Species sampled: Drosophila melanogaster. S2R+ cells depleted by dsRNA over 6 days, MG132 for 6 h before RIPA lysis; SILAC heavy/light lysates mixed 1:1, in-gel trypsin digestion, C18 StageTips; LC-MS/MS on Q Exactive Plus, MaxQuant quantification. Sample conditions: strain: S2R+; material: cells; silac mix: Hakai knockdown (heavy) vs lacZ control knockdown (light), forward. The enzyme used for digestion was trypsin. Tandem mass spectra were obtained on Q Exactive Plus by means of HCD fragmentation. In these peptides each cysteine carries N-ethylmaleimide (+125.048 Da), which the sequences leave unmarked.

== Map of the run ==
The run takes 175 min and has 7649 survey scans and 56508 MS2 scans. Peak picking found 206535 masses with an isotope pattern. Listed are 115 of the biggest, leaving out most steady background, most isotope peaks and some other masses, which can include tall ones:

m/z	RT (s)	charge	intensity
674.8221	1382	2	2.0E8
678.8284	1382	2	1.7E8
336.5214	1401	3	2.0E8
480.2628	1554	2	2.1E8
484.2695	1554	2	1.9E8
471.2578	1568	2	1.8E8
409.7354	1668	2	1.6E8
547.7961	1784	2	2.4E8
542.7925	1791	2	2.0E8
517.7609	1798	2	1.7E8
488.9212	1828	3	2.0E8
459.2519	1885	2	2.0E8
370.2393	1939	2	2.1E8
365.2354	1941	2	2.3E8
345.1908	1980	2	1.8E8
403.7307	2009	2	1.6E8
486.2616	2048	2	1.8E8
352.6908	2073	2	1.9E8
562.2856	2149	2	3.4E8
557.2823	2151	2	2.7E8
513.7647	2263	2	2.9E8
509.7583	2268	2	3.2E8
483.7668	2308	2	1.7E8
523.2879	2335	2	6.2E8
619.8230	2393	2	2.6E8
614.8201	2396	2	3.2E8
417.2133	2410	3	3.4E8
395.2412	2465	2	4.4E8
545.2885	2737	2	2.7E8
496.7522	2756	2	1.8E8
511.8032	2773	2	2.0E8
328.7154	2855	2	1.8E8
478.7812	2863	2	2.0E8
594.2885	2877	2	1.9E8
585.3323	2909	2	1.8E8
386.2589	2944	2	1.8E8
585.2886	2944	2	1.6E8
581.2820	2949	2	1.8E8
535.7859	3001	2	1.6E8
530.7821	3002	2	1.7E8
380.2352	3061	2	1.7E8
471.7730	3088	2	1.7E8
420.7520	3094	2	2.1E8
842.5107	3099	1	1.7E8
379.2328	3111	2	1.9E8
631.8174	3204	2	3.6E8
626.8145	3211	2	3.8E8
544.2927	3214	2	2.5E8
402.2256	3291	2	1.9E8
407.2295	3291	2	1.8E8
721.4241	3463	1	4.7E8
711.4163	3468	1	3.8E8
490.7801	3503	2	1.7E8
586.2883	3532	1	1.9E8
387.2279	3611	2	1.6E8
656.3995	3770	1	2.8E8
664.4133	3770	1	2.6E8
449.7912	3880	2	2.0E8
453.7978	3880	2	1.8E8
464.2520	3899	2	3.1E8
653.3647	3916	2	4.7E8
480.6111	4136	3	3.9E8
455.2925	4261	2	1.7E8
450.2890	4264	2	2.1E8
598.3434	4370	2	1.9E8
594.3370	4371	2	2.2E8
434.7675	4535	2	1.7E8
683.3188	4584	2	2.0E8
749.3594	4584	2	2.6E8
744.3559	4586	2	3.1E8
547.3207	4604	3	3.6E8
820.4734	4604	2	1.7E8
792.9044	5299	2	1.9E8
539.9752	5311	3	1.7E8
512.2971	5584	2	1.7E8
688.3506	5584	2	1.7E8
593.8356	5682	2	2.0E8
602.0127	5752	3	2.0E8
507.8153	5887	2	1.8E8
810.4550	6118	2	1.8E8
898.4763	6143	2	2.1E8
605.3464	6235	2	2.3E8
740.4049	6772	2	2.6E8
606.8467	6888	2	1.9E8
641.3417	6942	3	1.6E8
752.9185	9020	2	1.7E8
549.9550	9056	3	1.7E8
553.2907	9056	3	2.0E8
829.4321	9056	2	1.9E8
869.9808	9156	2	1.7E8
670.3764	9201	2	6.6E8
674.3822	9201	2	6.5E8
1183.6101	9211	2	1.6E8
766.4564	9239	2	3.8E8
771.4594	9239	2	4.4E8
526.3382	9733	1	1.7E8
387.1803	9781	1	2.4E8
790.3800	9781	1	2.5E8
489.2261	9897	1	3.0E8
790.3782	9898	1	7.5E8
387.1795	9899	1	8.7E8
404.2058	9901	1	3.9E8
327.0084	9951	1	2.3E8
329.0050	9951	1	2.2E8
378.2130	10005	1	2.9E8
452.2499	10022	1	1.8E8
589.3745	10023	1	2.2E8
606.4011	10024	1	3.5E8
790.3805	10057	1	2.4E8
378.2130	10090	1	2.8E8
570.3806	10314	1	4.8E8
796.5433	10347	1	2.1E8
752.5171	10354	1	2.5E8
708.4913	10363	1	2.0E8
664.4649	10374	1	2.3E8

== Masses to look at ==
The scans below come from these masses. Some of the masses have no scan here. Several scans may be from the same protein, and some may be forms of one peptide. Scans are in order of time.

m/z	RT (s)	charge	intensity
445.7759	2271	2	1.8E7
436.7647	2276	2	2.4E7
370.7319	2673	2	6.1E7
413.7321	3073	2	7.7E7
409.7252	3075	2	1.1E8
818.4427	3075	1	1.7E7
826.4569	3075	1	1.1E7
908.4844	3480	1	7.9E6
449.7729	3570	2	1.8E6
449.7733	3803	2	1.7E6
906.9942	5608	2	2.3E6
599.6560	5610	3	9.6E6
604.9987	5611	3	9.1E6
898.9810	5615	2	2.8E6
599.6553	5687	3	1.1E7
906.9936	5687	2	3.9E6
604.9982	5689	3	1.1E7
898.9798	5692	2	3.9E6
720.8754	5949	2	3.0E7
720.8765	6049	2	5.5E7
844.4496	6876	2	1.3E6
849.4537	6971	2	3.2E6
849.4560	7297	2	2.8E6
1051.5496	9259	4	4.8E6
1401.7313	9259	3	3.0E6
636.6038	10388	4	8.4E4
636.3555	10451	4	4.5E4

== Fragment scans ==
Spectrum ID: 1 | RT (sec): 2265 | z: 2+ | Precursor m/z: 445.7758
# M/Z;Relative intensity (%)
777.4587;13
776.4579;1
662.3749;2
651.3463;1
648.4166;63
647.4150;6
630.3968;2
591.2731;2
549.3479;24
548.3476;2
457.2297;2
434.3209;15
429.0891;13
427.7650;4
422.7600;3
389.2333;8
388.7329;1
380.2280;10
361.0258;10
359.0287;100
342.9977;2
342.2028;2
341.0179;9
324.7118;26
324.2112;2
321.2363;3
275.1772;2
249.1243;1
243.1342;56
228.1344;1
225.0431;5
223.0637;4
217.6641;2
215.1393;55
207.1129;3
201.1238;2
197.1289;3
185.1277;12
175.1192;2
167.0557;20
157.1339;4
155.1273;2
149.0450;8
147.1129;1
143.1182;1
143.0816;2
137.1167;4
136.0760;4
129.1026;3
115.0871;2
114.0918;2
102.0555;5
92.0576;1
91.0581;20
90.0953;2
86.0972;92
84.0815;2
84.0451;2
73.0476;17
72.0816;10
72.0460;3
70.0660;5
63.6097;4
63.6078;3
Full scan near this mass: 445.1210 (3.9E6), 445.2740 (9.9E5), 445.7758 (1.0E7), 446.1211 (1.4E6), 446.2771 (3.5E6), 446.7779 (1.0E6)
Fragment ions:
- 86.0972: L/I immonium
- 648.4166: y5
- 243.1342: b2
- 215.1393: a2
- 324.7118: y5^2
- 549.3479: y4
- 434.3209: y3
- 777.4587: y6
- 185.1277: y1
- 72.0816: V immonium
- 380.2280: y6-H2O^2
- 389.2333: y6^2
- 102.0555: E immonium
- 321.2363: y2
- 457.2297: b4
- 84.0451: E-H2O immonium
- 275.1772: y4^2
- 342.2028: b3
Top candidate: LEVDIK[Label:13C(6)15N(2)]R[Label:13C(6)15N(4)] - very high, 99%

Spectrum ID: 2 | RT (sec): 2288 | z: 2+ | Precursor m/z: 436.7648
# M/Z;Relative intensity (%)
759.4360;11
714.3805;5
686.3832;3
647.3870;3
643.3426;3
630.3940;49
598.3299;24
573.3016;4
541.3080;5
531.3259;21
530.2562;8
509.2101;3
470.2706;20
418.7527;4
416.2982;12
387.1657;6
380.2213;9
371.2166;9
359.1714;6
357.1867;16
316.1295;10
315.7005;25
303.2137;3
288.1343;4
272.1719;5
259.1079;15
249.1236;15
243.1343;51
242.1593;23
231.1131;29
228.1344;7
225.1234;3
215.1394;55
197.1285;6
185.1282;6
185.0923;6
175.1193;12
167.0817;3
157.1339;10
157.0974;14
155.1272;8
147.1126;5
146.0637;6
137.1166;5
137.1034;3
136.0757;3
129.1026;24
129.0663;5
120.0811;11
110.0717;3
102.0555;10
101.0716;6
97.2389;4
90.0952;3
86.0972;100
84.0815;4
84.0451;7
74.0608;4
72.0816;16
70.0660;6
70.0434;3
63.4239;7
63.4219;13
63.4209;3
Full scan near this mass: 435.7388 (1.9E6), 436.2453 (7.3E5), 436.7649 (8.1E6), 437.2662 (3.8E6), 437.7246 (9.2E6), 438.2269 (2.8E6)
Relative to scan 1, this peptide measures about 18.02 Da lighter. Shared peaks include scan 1's b2. Moved by the same mass, divided by the ion's charge: scan 1's y2 to 303.2137, y3 to 416.2982, y4 to 531.3259, y5 to 630.3940, y5^2 to 315.7005.
Fragment ions:
- 86.0972: L/I immonium
- 215.1394: a2
- 243.1343: b2
- 630.3940: y5
- 315.7005: y5^2
- 531.3259: y4
- 72.0816: V immonium
- 416.2982: y3
- 175.1193: y1
- 759.4360: y6
- 102.0555: E immonium
- 371.2166: y6-H2O^2
- 380.2213: y6^2
- 84.0451: E-H2O immonium
- 84.0815: K-NH3 immonium
- 225.1234: b2-H2O
- 303.2137: y2
Top candidate: LEVDIKR - very high, 99%

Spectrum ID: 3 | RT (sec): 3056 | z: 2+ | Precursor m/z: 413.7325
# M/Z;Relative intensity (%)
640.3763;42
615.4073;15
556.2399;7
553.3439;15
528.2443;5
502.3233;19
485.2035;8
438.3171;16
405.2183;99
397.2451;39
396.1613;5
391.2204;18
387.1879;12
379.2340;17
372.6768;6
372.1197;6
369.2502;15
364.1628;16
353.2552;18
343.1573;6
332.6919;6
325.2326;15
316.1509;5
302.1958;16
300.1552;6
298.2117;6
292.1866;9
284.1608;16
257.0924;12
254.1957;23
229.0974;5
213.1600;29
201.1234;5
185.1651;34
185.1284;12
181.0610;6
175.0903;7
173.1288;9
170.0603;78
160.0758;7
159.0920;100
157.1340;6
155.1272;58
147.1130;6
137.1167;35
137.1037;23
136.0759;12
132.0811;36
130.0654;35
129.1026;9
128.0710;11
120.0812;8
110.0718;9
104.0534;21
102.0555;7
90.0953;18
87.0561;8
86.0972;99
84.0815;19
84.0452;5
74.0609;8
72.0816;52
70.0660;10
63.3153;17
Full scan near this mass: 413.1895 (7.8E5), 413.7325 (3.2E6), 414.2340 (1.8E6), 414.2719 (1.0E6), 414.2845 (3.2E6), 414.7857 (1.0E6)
Fragment ions:
- 159.0920: W immonium
- 405.2183: precursor-NH3^2
- 86.0972: L/I immonium
- 155.1272: y1
- 72.0816: V immonium
- 640.3763: y6
- 137.1167: y1-H2O
- 254.1957: y2
- 438.3171: y4
- 325.2326: y3
- 553.3439: y5
- 387.1879: int SDLA
- 300.1552: int DLA
- 316.1509: int SDL
Top candidate: WSDLAVK[Label:13C(6)15N(2)] - very high, 99%

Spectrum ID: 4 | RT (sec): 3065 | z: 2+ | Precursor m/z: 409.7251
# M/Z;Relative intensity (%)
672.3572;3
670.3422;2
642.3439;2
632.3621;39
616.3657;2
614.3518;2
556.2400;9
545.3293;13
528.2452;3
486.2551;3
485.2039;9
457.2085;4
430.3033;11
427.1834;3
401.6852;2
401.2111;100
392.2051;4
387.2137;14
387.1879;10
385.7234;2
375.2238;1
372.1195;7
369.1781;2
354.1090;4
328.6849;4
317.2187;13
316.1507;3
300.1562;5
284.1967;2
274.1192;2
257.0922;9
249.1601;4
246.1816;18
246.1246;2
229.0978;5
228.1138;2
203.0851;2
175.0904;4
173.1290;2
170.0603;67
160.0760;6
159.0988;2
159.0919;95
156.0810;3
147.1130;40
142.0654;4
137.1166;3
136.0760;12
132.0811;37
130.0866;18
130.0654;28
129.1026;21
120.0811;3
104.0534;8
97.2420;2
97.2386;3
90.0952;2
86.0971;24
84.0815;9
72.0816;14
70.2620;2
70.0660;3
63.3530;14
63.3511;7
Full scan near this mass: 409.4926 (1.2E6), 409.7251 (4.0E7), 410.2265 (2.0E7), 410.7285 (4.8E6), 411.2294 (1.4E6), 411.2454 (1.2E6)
Compared with scan 3, this peptide measures about 8.01 Da lighter. Moved by the same mass: scan 3's y1 to 147.1130, y2 to 246.1816, y3 to 317.2187, y4 to 430.3033, y5 to 545.3293.
Fragment ions:
- 401.2111: precursor-NH3^2
- 159.0919: W immonium
- 147.1130: y1
- 632.3621: y6
- 86.0971: L/I immonium
- 129.1026: y1-H2O
- 130.0866: y1-NH3
- 246.1816: y2
- 72.0816: V immonium
- 545.3293: y5
- 317.2187: y3
- 430.3033: y4
- 387.1879: int SDLA
- 84.0815: K-NH3 immonium
- 300.1562: int DLA
- 316.1507: int SDL
- 274.1192: b2
- 246.1246: a2
- 614.3518: y6-H2O
- 284.1967: int LAV
Top candidate: WSDLAVK - very high, 99%

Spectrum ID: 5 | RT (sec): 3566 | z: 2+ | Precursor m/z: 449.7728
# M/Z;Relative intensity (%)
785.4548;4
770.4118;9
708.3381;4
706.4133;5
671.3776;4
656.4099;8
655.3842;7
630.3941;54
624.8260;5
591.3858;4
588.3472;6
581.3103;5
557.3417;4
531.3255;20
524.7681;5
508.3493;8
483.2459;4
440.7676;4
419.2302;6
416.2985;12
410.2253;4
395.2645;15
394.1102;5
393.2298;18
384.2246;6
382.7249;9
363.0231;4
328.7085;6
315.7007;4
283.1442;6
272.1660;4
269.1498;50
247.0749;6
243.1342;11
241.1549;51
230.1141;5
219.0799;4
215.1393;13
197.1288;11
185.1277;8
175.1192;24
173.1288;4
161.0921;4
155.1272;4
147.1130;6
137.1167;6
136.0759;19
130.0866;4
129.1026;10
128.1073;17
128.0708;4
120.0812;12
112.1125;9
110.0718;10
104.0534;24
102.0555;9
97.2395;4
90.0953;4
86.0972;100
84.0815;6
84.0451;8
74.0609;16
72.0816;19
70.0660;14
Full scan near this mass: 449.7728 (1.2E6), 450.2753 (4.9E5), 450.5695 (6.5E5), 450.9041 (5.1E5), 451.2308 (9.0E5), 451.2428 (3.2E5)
Fragment ions: no assignments
Top candidate: unknown

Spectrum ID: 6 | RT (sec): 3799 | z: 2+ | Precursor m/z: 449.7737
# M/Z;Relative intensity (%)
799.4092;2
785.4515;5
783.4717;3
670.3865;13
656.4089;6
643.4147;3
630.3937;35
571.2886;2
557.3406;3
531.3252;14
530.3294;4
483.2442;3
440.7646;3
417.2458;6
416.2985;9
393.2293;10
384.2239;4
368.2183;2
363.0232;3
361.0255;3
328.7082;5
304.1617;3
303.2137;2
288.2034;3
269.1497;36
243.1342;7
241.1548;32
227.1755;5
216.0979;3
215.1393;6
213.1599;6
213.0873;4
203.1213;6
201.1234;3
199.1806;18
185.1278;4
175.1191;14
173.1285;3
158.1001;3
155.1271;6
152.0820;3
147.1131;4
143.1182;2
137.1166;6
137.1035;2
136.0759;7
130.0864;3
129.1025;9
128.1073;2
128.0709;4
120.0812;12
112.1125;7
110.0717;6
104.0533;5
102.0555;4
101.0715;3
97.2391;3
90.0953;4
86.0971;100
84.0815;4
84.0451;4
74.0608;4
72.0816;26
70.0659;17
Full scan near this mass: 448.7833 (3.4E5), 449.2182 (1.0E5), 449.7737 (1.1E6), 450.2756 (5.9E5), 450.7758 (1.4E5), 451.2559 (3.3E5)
Fragment ions: no assignments
Top candidate: unassigned

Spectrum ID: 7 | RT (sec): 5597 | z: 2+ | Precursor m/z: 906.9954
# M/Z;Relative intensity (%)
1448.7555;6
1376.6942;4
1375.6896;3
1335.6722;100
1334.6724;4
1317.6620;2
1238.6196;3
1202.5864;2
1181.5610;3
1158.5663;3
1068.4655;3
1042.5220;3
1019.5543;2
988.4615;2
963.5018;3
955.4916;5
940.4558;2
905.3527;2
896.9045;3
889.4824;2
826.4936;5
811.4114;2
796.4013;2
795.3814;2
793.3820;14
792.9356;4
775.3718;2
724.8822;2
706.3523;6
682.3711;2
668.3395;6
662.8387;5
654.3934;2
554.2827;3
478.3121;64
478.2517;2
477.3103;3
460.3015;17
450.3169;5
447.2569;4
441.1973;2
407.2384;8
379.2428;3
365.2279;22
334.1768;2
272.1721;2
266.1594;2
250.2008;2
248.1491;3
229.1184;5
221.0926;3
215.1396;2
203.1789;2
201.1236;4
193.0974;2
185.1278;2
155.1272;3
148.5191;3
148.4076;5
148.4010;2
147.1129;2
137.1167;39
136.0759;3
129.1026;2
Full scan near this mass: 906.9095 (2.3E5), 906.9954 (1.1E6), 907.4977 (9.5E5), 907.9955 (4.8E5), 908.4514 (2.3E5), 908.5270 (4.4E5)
Fragment ions:
- 1335.6722: y12
- 478.3121: b4
- 137.1167: y1-H2O
- 365.2279: b3
- 460.3015: b4-H2O
- 668.3395: y12^2
- 1448.7555: y13
- 229.1184: b2
- 450.3169: a4
- 201.1236: a2
- 792.9356: y14^2
- 554.2827: y9-NH3^2
- 1238.6196: y11
- 248.1491: int EK[Label:13C(6)15N(2)]-H2O
- 155.1272: y1
- 379.2428: int EK[Label:13C(6)15N(2)]I
- 250.2008: y2-H2O
- 724.8822: y13^2
- 266.1594: int EK[Label:13C(6)15N(2)]
- 940.4558: y7
- 811.4114: y6
- 682.3711: y5
- 185.1278: int AI
- 1317.6620: y12-H2O
Top candidate: VEK[Label:13C(6)15N(2)]IPGGAIEESCVLK[Label:13C(6)15N(2)] - very high, 99%

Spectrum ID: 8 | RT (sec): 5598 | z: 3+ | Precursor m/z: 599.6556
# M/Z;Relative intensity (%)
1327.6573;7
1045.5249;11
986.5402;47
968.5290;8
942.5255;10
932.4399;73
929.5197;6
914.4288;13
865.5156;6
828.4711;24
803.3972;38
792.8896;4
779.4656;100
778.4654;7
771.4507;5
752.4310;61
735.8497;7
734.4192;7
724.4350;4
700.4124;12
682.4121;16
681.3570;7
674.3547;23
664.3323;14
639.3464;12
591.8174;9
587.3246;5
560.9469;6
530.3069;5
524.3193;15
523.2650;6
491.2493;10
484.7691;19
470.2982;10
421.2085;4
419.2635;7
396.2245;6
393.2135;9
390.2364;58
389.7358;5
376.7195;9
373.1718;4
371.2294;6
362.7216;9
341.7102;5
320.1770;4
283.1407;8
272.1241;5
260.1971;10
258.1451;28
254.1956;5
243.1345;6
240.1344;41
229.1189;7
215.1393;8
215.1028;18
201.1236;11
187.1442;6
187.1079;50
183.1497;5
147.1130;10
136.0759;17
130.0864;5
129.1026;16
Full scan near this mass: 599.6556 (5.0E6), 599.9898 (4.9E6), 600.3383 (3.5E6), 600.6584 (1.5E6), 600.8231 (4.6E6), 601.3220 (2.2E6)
Fragment ions:
- 932.4399: y7
- 752.4310: b8
- 803.3972: y6
- 674.3547: y5
- 129.1026: y1-H2O
- 664.3323: y12^2
- 914.4288: y7-H2O
- 1045.5249: y8
- 201.1236: a2
- 470.2982: b4
- 147.1130: y1
- 260.1971: y2
- 376.7195: b8^2
- 283.1407: int PGGA
- 229.1189: b2
- 1327.6573: y12
- 734.4192: b8-H2O
- 396.2245: int PGGAI
- 865.5156: b9
- 371.2294: int EKI
- 523.2650: y8^2
- 587.3246: y4
- 130.0864: y1-NH3
- 724.4350: a8
Top candidate: VEKIPGGAIEESCVLK - very high, 99%

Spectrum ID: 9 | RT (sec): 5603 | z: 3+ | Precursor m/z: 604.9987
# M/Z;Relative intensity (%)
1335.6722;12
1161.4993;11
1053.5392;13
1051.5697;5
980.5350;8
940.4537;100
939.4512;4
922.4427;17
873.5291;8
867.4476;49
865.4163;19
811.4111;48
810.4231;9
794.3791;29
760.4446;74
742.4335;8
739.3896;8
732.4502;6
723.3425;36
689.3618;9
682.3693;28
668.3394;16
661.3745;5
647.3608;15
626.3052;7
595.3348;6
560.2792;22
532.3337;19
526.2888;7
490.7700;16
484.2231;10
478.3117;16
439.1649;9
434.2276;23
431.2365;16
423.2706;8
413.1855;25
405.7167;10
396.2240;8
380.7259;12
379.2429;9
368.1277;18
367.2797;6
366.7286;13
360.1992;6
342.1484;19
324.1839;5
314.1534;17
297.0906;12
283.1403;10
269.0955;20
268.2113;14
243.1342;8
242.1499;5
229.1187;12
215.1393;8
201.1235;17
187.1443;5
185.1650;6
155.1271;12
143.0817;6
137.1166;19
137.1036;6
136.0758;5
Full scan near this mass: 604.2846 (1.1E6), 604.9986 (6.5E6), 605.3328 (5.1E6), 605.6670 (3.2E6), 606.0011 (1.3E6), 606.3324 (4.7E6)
Same neutral mass as scan 7, at another charge and at about the same time. Shared peaks include scan 7's b2, b4, y1, y5, y6, y7, y12 and y12^2.
Fragment ions:
- 940.4537: y7
- 760.4446: b8
- 811.4111: y6
- 794.3791: y6-NH3
- 682.3693: y5
- 137.1166: y1-H2O
- 922.4427: y7-H2O
- 201.1235: a2
- 668.3394: y12^2
- 478.3117: b4
- 268.2113: y2
- 1053.5392: y8
- 380.7259: b8^2
- 229.1187: b2
- 1335.6722: y12
- 155.1271: y1
- 283.1403: int PGGA
- 379.2429: int EK[Label:13C(6)15N(2)]I
- 243.1342: int IE
- 873.5291: b9
- 396.2240: int PGGAI
- 742.4335: b8-H2O
- 215.1393: int IE-CO
- 367.2797: y3
- 732.4502: a8
- 595.3348: y4
- 242.1499: int GAI
Top candidate: VEK[Label:13C(6)15N(2)]IPGGAIEESCVLK[Label:13C(6)15N(2)] - very high, 99%

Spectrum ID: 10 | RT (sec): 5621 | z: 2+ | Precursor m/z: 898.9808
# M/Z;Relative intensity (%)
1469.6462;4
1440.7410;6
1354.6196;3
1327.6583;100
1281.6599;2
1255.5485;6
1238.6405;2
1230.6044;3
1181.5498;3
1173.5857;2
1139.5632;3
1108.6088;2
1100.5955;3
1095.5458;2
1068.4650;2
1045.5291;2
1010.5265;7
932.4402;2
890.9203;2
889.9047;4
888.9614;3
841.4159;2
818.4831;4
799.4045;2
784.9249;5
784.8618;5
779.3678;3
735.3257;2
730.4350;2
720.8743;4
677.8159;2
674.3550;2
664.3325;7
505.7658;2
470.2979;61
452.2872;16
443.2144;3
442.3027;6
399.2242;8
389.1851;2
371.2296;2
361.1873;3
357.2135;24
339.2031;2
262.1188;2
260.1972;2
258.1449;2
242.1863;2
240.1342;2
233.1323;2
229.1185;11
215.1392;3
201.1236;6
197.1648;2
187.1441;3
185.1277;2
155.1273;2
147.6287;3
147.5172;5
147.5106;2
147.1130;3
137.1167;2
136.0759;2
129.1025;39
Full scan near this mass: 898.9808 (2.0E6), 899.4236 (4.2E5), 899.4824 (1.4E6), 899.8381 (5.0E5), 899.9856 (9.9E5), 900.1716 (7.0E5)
Same neutral mass as scan 8, in a different charge state and at about the same time. Shared peaks include scan 8's b4, y1, y2, y5, y7, y8, y12 and y12^2.
Fragment ions:
- 1327.6583: y12
- 470.2979: b4
- 129.1025: y1-H2O
- 357.2135: b3
- 452.2872: b4-H2O
- 229.1185: b2
- 664.3325: y12^2
- 201.1236: a2
- 1440.7410: y13
- 442.3027: a4
- 784.9249: y14^2
- 720.8743: y13^2
- 443.2144: int AIEE
- 1230.6044: y11
- 147.1130: y1
- 240.1342: int EK-H2O
- 258.1449: int EK
- 371.2296: int EKI
- 185.1277: int AI
- 1173.5857: y10
- 260.1972: y2
- 932.4402: y7
- 1045.5291: y8
- 674.3550: y5
- 242.1863: y2-H2O
- 339.2031: b3-H2O
Top candidate: VEKIPGGAIEESCVLK - very high, 99%

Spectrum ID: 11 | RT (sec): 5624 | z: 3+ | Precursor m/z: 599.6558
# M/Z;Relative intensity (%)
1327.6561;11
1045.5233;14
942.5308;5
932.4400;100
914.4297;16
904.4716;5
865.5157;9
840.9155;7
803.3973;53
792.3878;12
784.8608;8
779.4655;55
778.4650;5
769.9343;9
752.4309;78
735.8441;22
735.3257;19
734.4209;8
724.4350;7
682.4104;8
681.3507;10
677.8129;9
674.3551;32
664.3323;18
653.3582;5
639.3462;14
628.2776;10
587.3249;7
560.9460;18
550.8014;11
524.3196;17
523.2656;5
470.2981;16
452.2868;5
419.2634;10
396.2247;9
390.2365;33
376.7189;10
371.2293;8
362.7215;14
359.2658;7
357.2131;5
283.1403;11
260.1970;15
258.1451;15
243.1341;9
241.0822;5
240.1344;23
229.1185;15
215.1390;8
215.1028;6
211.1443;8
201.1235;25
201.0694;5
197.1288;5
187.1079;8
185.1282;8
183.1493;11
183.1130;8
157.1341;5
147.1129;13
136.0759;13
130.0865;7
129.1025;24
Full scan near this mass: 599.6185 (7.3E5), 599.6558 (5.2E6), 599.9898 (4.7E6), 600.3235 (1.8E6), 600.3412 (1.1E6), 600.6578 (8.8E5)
The same precursor as scan 8 and at about the same time. Recurring here: scan 8's y4, y5, y6, y7, y8, y8^2, y12 and y12^2.
Fragment ions:
- 932.4400: y7
- 752.4309: b8
- 803.3973: y6
- 674.3551: y5
- 201.1235: a2
- 129.1025: y1-H2O
- 240.1344: int EK-H2O
- 664.3323: y12^2
- 914.4297: y7-H2O
- 470.2981: b4
- 229.1185: b2
- 260.1970: y2
- 258.1451: int EK
- 1045.5233: y8
- 147.1129: y1
- 1327.6561: y12
- 283.1403: int PGGA
- 183.1493: int IP-CO
- 376.7189: b8^2
- 865.5157: b9
- 243.1341: int IE
- 396.2247: int PGGAI
- 211.1443: int IP
- 371.2293: int EKI
- 734.4209: b8-H2O
- 185.1282: int AI
- 215.1390: int IE-CO
- 587.3249: y4
- 359.2658: y3
- 130.0865: y1-NH3
- 724.4350: a8
- 357.2131: b3
- 452.2868: b4-H2O
- 523.2656: y8^2
- 157.1341: int AI-CO
Top candidate: VEKIPGGAIEESCVLK - very high, 99%

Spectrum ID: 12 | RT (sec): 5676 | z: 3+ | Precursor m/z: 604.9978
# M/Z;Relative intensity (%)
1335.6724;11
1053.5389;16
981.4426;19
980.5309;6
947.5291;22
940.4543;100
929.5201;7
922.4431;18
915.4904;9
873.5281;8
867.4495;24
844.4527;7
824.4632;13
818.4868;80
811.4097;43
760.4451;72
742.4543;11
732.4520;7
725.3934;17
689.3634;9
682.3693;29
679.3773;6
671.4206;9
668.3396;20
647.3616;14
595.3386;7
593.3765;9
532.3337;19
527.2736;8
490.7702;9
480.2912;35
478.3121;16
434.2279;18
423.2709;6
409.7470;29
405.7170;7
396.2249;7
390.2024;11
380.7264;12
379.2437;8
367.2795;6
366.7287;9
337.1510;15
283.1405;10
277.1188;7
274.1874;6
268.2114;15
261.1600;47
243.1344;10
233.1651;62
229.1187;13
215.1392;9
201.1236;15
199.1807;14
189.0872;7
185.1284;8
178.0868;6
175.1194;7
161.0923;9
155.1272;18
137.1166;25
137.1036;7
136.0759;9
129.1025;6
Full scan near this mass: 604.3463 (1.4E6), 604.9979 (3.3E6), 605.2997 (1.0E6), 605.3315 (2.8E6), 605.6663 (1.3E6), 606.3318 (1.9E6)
Same precursor as scan 9. The peaks in common include that scan's y3, y4, y5, y6, y7, y8, y12 and y12^2.
Fragment ions:
- 940.4543: y7
- 760.4451: b8
- 811.4097: y6
- 682.3693: y5
- 137.1166: y1-H2O
- 668.3396: y12^2
- 922.4431: y7-H2O
- 155.1272: y1
- 1053.5389: y8
- 478.3121: b4
- 201.1236: a2
- 268.2114: y2
- 229.1187: b2
- 380.7264: b8^2
- 1335.6724: y12
- 283.1405: int PGGA
- 379.2437: int EK[Label:13C(6)15N(2)]I
- 873.5281: b9
- 527.2736: y8^2
- 732.4520: a8
- 396.2249: int PGGAI
- 595.3386: y4
- 367.2795: y3
Top candidate: VEK[Label:13C(6)15N(2)]IPGGAIEESCVLK[Label:13C(6)15N(2)] - very high, 99%

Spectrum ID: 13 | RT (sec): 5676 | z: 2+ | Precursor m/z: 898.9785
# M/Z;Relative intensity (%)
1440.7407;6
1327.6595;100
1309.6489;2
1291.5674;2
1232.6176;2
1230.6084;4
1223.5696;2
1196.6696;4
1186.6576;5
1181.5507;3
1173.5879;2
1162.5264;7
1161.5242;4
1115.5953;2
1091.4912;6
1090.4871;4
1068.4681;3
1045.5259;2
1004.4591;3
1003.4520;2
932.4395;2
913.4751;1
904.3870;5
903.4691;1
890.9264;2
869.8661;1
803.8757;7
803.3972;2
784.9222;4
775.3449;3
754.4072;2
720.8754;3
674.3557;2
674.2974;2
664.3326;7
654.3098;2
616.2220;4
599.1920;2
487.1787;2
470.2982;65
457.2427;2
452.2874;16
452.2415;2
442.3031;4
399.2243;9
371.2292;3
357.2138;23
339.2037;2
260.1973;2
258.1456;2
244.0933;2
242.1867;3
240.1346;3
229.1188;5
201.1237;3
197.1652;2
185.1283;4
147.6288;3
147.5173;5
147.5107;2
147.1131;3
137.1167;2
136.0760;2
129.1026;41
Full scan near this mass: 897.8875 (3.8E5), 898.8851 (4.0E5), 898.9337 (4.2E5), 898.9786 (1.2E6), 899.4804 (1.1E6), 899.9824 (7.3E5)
The same neutral mass as scan 8, in a different charge state. Shared peaks include that scan's y1, y2, y5, y6, y7, y8, y12 and y12^2.
Fragment ions:
- 1327.6595: y12
- 470.2982: b4
- 129.1026: y1-H2O
- 357.2138: b3
- 452.2874: b4-H2O
- 664.3326: y12^2
- 1440.7407: y13
- 229.1188: b2
- 442.3031: a4
- 1230.6084: y11
- 784.9222: y14^2
- 185.1283: int AI
- 240.1346: int EK-H2O
- 147.1131: y1
- 371.2292: int EKI
- 720.8754: y13^2
- 201.1237: a2
- 242.1867: y2-H2O
- 1045.5259: y8
- 1173.5879: y10
- 258.1456: int EK
- 1309.6489: y12-H2O
- 803.3972: y6
- 260.1973: y2
- 932.4395: y7
- 674.3557: y5
- 339.2037: b3-H2O
Top candidate: VEKIPGGAIEESCVLK - very high, 99%

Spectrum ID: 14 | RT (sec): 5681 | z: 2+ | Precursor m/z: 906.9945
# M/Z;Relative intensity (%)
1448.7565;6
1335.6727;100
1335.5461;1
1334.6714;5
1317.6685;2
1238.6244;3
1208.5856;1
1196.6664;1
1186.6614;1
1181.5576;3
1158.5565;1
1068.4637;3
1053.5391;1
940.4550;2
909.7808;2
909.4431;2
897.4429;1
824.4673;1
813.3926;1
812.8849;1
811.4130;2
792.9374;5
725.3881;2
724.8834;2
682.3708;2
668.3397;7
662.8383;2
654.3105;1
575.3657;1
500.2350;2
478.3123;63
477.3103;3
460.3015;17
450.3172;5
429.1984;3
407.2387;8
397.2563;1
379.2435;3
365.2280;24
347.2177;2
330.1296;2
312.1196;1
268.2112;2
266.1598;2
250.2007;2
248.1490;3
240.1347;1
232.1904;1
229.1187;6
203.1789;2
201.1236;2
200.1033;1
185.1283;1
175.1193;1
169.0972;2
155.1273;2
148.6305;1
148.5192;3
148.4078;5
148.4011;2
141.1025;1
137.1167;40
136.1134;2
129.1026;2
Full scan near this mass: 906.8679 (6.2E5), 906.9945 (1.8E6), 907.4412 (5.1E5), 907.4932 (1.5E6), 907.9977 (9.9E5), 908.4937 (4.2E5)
Same neutral mass as scan 9, in a different charge state. Shared peaks include scan 9's y1, y2, y5, y6, y7, y8, y12 and y12^2.
Fragment ions:
- 1335.6727: y12
- 478.3123: b4
- 137.1167: y1-H2O
- 365.2280: b3
- 460.3015: b4-H2O
- 668.3397: y12^2
- 229.1187: b2
- 1448.7565: y13
- 450.3172: a4
- 792.9374: y14^2
- 1238.6244: y11
- 379.2435: int EK[Label:13C(6)15N(2)]I
- 248.1490: int EK[Label:13C(6)15N(2)]-H2O
- 155.1273: y1
- 201.1236: a2
- 266.1598: int EK[Label:13C(6)15N(2)]
- 250.2007: y2-H2O
- 940.4550: y7
- 725.3881: y13^2 isotope
- 811.4130: y6
- 268.2112: y2
- 1317.6685: y12-H2O
- 724.8834: y13^2
- 347.2177: b3-H2O
- 682.3708: y5
- 185.1283: int AI
- 575.3657: b5
- 1053.5391: y8
Top candidate: VEK[Label:13C(6)15N(2)]IPGGAIEESCVLK[Label:13C(6)15N(2)] - very high, 99%

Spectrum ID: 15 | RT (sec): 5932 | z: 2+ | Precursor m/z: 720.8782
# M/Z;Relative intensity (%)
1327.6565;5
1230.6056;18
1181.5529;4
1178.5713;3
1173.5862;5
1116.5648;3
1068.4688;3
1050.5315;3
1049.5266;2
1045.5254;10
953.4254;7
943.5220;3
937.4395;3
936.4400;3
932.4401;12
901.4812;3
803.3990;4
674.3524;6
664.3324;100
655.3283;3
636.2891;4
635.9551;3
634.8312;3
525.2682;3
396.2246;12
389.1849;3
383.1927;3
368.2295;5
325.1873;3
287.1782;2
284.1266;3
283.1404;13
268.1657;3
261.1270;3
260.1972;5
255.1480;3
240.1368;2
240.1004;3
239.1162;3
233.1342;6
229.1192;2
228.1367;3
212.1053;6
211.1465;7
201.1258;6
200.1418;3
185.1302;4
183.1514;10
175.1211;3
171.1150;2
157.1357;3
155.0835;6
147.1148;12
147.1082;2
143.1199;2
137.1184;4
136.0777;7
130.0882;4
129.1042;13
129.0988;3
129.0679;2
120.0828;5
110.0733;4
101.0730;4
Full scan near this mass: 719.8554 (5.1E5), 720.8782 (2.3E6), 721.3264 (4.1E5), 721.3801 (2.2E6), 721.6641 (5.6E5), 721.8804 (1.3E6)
Relative to scan 13, this peptide measures about 356.20 Da lighter. Recurring here: that scan's y5, y6, y7, y8, y10, y11, y12 and y12^2.
Fragment ions:
- 664.3324: y12^2
- 1230.6056: y11
- 283.1404: int PGGA
- 932.4401: y7
- 147.1148: y1
- 396.2246: b5
- 1045.5254: y8
- 183.1514: a2
- 211.1465: b2
- 674.3524: y5
- 212.1053: int PGG
- 155.0835: int PG
- 260.1972: y2
- 1327.6565: y12
- 368.2295: a5
- 1173.5862: y10
- 130.0882: y1-NH3
- 185.1302: int AI
- 1181.5529: b11
- 803.3990: y6
- 157.1357: int AI-CO
- 325.1873: b4
- 525.2682: int PGGAIE
- 655.3283: y12-H2O^2
- 268.1657: b3
- 1116.5648: y9
Top candidate: IPGGAIEESCVLK - very high, 99%

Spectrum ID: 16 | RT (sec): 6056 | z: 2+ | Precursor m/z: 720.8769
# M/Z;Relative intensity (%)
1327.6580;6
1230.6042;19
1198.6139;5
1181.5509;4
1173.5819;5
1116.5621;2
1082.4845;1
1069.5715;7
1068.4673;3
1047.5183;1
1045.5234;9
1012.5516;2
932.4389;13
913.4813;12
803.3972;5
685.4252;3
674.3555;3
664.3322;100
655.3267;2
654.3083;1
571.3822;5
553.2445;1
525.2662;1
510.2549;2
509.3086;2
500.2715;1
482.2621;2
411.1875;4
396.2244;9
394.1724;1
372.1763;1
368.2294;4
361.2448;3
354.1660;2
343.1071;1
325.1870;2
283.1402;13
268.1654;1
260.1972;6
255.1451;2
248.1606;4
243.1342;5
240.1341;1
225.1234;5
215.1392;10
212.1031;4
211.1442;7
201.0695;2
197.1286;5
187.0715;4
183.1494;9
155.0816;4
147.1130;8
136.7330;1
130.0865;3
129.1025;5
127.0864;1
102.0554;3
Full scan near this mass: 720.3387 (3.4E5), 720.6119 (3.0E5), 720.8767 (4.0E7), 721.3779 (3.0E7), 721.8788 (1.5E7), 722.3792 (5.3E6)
The same precursor as scan 15, but 2 min later. Shared peaks include that scan's y6, y7, y8, y9, y10, y11, y12 and y12^2.
Fragment ions:
- 664.3322: y12^2
- 1230.6042: y11
- 283.1402: int PGGA
- 932.4389: y7
- 215.1392: int IE-CO
- 396.2244: b5
- 183.1494: a2
- 1045.5234: y8
- 147.1130: y1
- 211.1442: b2
- 1327.6580: y12
- 260.1972: y2
- 225.1234: int IE-H2O
- 129.1025: y1-H2O
- 803.3972: y6
- 243.1342: int IE
- 1173.5819: y10
- 1181.5509: b11
- 368.2294: a5
- 155.0816: int PG
- 212.1031: int PGG
- 674.3555: y5
- 102.0554: E immonium
- 130.0865: y1-NH3
- 1116.5621: y9
- 655.3267: y12-H2O^2
- 509.3086: b6
- 354.1660: int IEE-H2O
- 325.1870: b4
- 525.2662: int PGGAIE
- 268.1654: b3
- 127.0864: int PG-CO
- 1082.4845: b10
- 372.1763: int IEE
Top candidate: IPGGAIEESCVLK - very high, 99%

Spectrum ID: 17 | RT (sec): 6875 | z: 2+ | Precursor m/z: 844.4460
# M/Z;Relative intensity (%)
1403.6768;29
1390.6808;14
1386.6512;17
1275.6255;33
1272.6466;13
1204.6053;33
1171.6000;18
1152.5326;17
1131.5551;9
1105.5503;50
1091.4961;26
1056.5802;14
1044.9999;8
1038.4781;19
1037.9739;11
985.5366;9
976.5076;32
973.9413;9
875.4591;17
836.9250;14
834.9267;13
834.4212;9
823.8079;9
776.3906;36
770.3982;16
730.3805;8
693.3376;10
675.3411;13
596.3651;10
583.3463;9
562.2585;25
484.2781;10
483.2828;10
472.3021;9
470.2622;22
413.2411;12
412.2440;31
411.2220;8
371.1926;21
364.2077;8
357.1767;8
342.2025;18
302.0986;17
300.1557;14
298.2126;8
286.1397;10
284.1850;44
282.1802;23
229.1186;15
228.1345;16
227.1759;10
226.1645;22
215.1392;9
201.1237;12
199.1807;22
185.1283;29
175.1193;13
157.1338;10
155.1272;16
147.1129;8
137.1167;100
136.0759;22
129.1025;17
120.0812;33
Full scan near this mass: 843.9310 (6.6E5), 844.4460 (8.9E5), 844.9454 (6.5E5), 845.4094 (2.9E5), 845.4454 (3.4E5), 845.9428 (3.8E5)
Fragment ions:
- 1105.5503: y10
- 776.3906: y7
- 976.5076: y9
- 185.1283: b2
- 562.2585: y5
- 371.1926: int ALDA
- 875.4591: y8
- 1390.6808: y13
- 300.1557: int ALD
- 175.1193: y1
- 675.3411: y6
- 413.2411: b4
- 484.2781: b5
- 157.1338: a2
- 286.1397: int DAV
- 583.3463: b6
- 298.2126: b3
Top candidate: IALDAVETVTLSENGR - very high, 99%

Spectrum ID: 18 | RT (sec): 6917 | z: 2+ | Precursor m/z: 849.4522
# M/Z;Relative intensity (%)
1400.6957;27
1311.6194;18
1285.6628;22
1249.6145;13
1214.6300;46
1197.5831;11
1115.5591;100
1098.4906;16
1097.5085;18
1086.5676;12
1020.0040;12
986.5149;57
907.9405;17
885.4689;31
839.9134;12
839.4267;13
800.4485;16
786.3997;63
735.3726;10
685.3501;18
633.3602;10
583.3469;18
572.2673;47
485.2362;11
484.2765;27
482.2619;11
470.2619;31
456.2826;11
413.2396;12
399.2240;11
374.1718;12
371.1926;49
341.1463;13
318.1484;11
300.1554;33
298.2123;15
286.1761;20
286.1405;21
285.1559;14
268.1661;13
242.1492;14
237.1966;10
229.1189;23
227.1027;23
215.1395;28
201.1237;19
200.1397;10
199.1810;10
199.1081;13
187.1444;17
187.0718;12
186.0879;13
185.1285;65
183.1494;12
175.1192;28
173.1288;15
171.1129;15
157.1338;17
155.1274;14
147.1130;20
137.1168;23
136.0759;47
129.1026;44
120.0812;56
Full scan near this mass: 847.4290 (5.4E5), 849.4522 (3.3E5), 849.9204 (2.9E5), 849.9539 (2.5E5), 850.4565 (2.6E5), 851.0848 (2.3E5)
Compared with scan 17, this peptide measures about 10.01 Da heavier. Shared peaks include that scan's b2, b3, b4, b5 and b6. Shifted by that mass: scan 17's y5 to 572.2673, y6 to 685.3501, y7 to 786.3997, y8 to 885.4689, y9 to 986.5149.
Fragment ions:
- 1115.5591: y10
- 185.1285: b2
- 786.3997: y7
- 986.5149: y9
- 371.1926: int ALDA
- 572.2673: y5
- 1214.6300: y11
- 300.1554: int ALD
- 885.4689: y8
- 215.1395: int TL
- 484.2765: b5
- 1400.6957: y13
- 229.1189: int LD
- 1285.6628: y12
- 286.1405: int DAV
- 201.1237: int TV
- 583.3469: b6
- 685.3501: y6
- 157.1338: a2
- 187.1444: int TL-CO
- 173.1288: int TV-CO
- 171.1129: int AV
- 298.2123: b3
- 242.1492: y2
- 413.2396: b4
- 187.0718: int DA
- 456.2826: a5
- 399.2240: int LDAV
- 485.2362: y4
Top candidate: IALDAVETVTLSENGR[Label:13C(6)15N(4)] - very high, 99%

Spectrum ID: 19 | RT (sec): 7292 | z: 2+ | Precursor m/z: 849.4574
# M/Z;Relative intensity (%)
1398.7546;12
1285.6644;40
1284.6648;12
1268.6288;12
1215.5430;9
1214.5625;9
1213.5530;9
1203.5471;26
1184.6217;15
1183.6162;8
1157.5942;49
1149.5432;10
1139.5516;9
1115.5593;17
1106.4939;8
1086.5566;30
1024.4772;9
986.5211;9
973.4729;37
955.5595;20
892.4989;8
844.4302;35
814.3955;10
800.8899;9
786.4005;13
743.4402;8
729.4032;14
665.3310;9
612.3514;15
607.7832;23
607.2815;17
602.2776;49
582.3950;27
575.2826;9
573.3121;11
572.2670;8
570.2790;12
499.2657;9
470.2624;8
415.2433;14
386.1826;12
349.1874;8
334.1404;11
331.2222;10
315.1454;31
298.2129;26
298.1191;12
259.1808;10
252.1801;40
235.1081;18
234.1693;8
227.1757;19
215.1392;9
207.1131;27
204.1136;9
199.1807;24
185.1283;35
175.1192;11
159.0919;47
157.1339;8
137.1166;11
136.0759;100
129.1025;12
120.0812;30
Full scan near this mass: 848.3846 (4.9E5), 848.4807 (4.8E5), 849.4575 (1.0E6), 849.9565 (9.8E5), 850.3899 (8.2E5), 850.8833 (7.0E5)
The same precursor as scan 18, but 6 min later. The peaks in common include scan 18's b2, b3, y5, y7, y9, y10 and y12.
Fragment ions:
- 1285.6644: y12
- 185.1283: b2
- 298.2129: b3
- 1115.5593: y10
- 786.4005: y7
- 1268.6288: y12-NH3
- 986.5211: y9
- 572.2670: y5
- 157.1339: a2
Top candidate: IALDAVETVTLSENGR[Label:13C(6)15N(4)] - moderate, 65% / other - very low, 35%

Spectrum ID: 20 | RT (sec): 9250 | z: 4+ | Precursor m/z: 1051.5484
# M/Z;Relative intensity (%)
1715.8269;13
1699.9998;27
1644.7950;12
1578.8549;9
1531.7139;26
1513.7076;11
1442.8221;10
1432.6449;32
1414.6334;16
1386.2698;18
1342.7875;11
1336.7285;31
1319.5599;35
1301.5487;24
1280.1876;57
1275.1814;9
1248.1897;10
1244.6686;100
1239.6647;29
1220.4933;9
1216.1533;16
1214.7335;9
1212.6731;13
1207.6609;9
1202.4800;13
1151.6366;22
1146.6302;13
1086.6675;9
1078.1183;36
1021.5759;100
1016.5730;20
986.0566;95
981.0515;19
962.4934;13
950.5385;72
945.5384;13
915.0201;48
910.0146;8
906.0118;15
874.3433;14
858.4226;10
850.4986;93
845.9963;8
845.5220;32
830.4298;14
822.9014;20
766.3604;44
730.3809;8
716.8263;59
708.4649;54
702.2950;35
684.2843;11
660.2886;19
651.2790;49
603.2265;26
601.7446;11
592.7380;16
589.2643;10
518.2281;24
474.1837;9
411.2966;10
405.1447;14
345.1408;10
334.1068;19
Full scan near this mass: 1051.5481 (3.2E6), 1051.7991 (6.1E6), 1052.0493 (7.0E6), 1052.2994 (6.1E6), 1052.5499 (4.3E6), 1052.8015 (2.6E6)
Fragment ions:
- 1021.5759: y18^2
- 1244.6686: y22^2
- 986.0566: y17^2
- 850.4986: y14^2
- 950.5385: y16^2
- 1280.1876: y23^2
- 708.4649: y6
- 915.0201: y15^2
- 1078.1183: y19^2
- 1319.5599: b13
- 702.2950: b6
- 845.5220: y7
- 1432.6449: b14
- 1336.7285: y24^2
- 1699.9998: y14
- 603.2265: b5
- 1531.7139: b15
- 1301.5487: b13-H2O
- 1151.6366: y20^2
- 334.1068: int GEM[Oxidation]
- 1386.2698: y25^2
- 1414.6334: b14-H2O
- 1216.1533: y21^2
- 906.0118: y15-H2O^2
- 405.1447: int AGEM[Oxidation]
- 874.3433: b8
- 1212.6731: y22-CH4SO^2
- 1715.8269: b17
- 1202.4800: b12-H2O
- 1644.7950: b16
- 1513.7076: b15-H2O
- 684.2843: b6-H2O
- 1342.7875: y11
- 1248.1897: y23-CH4SO^2
- 411.2966: y3
- 345.1408: b3
- 1214.7335: y10
- 1086.6675: y9
- 1220.4933: b12
- 474.1837: b4
Top candidate: TQDEEVGDGTTSVIVLAGEM[Oxidation]LAAAEPFLQQQIHPTVIIR[Label:13C(6)15N(4)] - very high, 99%

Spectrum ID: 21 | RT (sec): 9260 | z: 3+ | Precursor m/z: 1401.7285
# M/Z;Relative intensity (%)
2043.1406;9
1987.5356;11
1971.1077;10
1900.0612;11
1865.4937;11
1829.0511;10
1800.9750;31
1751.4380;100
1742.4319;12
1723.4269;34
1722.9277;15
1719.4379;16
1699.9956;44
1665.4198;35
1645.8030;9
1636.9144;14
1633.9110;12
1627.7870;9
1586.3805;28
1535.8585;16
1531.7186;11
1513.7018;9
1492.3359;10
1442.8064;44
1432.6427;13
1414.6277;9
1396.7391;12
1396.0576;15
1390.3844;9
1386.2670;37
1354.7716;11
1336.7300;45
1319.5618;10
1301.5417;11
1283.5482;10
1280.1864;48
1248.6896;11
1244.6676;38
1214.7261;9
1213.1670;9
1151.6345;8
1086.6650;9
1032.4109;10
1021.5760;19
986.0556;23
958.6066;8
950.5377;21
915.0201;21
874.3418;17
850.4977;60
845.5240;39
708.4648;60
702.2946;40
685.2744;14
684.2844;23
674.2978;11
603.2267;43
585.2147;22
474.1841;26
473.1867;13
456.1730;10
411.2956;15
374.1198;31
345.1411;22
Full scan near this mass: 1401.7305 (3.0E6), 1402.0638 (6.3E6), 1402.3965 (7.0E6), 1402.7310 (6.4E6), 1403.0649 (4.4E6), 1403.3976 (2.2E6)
The same neutral mass as scan 20, in a different charge state and at about the same time. The peaks in common include that scan's y16^2, y17^2, y18^2, y20^2, y22^2, y23^2, y24^2 and y25^2.
Fragment ions:
- 1751.4380: y33^2
- 850.4977: y14^2
- 708.4648: y6
- 1280.1864: y23^2
- 1336.7300: y24^2
- 1699.9956: y14
- 1442.8064: y26^2
- 603.2267: b5
- 702.2946: b6
- 845.5240: y7
- 1244.6676: y22^2
- 1386.2670: y25^2
- 1665.4198: y31^2
- 1723.4269: y32^2 isotope
- 374.1198: int DEE
- 1800.9750: y34^2
- 1586.3805: y29^2
- 474.1841: b4
- 684.2844: b6-H2O
- 986.0556: y17^2
- 345.1411: b3
- 585.2147: b5-H2O
- 915.0201: y15^2
- 950.5377: y16^2
- 1021.5760: y18^2
- 874.3418: b8
- 1719.4379: y33-CH4SO^2
- 1535.8585: y28^2
- 411.2956: y3
- 1396.0576: precursor-NH3^3
- 1722.9277: y32^2
- 685.2744: b6-NH3
- 1636.9144: y30^2
- 473.1867: int DEEV
- 1432.6427: b14
- 1742.4319: y33-H2O^2
- 1301.5417: b13-H2O
- 1865.4937: y35^2
- 674.2978: a6
- 1900.0612: y16
- 1987.5356: y37^2
- 1531.7186: b15
- 1319.5618: b13
- 456.1730: b4-H2O
- 1032.4109: b10
- 1971.1077: y17
- 1492.3359: y27^2
- 1214.7261: y10
- 1414.6277: b14-H2O
- 1086.6650: y9
- 1513.7018: b15-H2O
- 958.6066: y8
- 1151.6345: y20^2
Top candidate: TQDEEVGDGTTSVIVLAGEM[Oxidation]LAAAEPFLQQQIHPTVIIR[Label:13C(6)15N(4)] - very high, 99%

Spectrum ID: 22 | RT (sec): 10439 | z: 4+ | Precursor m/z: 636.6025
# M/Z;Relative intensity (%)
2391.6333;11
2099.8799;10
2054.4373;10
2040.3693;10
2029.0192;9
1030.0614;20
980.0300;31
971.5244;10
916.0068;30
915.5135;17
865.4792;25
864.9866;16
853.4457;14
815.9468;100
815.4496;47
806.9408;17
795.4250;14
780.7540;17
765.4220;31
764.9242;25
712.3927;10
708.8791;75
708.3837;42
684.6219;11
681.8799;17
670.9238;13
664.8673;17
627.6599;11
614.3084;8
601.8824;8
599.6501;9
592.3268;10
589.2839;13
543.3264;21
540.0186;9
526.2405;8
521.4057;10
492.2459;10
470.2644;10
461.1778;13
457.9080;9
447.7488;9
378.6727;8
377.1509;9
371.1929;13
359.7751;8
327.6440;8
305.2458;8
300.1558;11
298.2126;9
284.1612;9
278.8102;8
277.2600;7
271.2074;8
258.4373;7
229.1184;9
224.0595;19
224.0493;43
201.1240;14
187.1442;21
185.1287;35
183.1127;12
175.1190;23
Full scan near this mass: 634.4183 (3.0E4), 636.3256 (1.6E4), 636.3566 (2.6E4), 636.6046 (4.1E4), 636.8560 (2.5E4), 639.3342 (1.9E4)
Fragment ions:
- 815.9468: y14^2 isotope
- 708.8791: y12^2 isotope
- 815.4496: y14^2
- 708.3837: y12^2
- 185.1287: b2
- 980.0300: y17^2
- 765.4220: y13^2 isotope
- 764.9242: y13^2
- 175.1190: y1
- 543.3264: y9^2
- 806.9408: y14-NH3^2
- 915.5135: y16^2
- 664.8673: y11^2
- 864.9866: y15^2
- 795.4250: b8-H2O
- 371.1929: int ALDA
- 300.1558: int ALD
- 712.3927: b7
- 971.5244: y17-NH3^2
- 298.2126: b3
Top candidate: IALDAVETVTLSENGRLEVDIKR via the M+2 peak - high, 85% / IALDAVETVTLSEN[Deamidated]GRLEVDIKR via the M+1 peak - very low, 5%

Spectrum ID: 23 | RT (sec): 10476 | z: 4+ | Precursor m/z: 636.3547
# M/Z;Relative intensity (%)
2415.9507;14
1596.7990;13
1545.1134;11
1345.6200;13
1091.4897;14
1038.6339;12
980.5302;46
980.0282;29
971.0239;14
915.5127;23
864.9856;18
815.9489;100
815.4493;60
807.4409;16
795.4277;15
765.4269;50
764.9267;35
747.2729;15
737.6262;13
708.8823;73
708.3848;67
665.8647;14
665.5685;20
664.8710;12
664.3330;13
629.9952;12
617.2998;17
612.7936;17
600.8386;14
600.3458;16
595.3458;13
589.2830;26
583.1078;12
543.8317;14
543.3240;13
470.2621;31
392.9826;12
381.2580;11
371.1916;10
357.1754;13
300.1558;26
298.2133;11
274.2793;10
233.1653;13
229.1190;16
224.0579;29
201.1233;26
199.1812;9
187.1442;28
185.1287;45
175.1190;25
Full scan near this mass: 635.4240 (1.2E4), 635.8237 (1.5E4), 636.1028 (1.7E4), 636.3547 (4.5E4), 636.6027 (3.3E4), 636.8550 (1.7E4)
Fragment ions:
- 815.9489: y14^2 isotope
- 708.8823: y12^2 isotope
- 708.3848: y12^2
- 815.4493: y14^2
- 765.4269: y13^2 isotope
- 980.5302: y17^2 isotope
- 185.1287: b2
- 764.9267: y13^2
- 980.0282: y17^2
- 300.1558: int ALD
- 175.1190: y1
- 915.5127: y16^2
- 864.9856: y15^2
- 600.3458: y10^2
- 795.4277: b8-H2O
- 971.0239: y17-H2O^2
- 543.3240: y9^2
- 664.8710: y11^2
- 298.2133: b3
- 371.1916: int ALDA
Top candidate: IALDAVETVTLSENGRLEVDIKR via the M+1 peak - very high, 99%

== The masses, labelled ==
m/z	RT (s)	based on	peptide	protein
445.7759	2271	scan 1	LEVDIK[Label:13C(6)15N(2)]R[Label:13C(6)15N(4)]	CCT3 (or a close relative)
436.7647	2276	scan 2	LEVDIKR	CCT3 (or a close relative)
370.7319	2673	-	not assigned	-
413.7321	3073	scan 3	WSDLAVK[Label:13C(6)15N(2)]	CCT3
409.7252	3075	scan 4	WSDLAVK	CCT3
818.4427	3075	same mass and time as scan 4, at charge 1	WSDLAVK	CCT3
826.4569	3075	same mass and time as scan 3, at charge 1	WSDLAVK[Label:13C(6)15N(2)]	CCT3
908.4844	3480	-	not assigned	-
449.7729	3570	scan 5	not assigned	-
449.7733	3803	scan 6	not assigned	-
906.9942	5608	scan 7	VEK[Label:13C(6)15N(2)]IPGGAIEESCVLK[Label:13C(6)15N(2)]	CCT3
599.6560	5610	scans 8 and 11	VEKIPGGAIEESCVLK	CCT3
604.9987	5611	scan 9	VEK[Label:13C(6)15N(2)]IPGGAIEESCVLK[Label:13C(6)15N(2)]	CCT3
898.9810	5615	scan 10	VEKIPGGAIEESCVLK	CCT3
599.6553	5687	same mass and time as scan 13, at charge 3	VEKIPGGAIEESCVLK	CCT3
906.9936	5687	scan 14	VEK[Label:13C(6)15N(2)]IPGGAIEESCVLK[Label:13C(6)15N(2)]	CCT3
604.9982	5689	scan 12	VEK[Label:13C(6)15N(2)]IPGGAIEESCVLK[Label:13C(6)15N(2)]	CCT3
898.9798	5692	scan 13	VEKIPGGAIEESCVLK	CCT3
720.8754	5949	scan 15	IPGGAIEESCVLK	CCT3
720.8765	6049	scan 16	IPGGAIEESCVLK	CCT3
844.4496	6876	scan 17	IALDAVETVTLSENGR	CCT3
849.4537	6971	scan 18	IALDAVETVTLSENGR[Label:13C(6)15N(4)]	CCT3
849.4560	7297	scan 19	IALDAVETVTLSENGR[Label:13C(6)15N(4)] (uncertain)	CCT3, if the peptide is right
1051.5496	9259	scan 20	TQDEEVGDGTTSVIVLAGEM[Oxidation]LAAAEPFLQQQIHPTVIIR[Label:13C(6)15N(4)]	CCT3
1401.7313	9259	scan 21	TQDEEVGDGTTSVIVLAGEM[Oxidation]LAAAEPFLQQQIHPTVIIR[Label:13C(6)15N(4)]	CCT3
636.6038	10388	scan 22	IALDAVETVTLSENGRLEVDIKR via the M+2 peak	CCT3
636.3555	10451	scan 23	IALDAVETVTLSENGRLEVDIKR via the M+1 peak	CCT3

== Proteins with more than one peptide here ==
- Scans 1, 2, 3, 4, 7, 8, 9, 10, 11, 12, 13, 14, 15, 16, 17, 18, 20, 21, 22 and 23: 7 peptides of T-complex protein 1 subunit gamma (CCT3, P48605). These scans cover residues 87-125, 170-199 and 203-218 of its 544 residues. 1 of the peptides could also come from a close relative. Scan 19 may belong here too.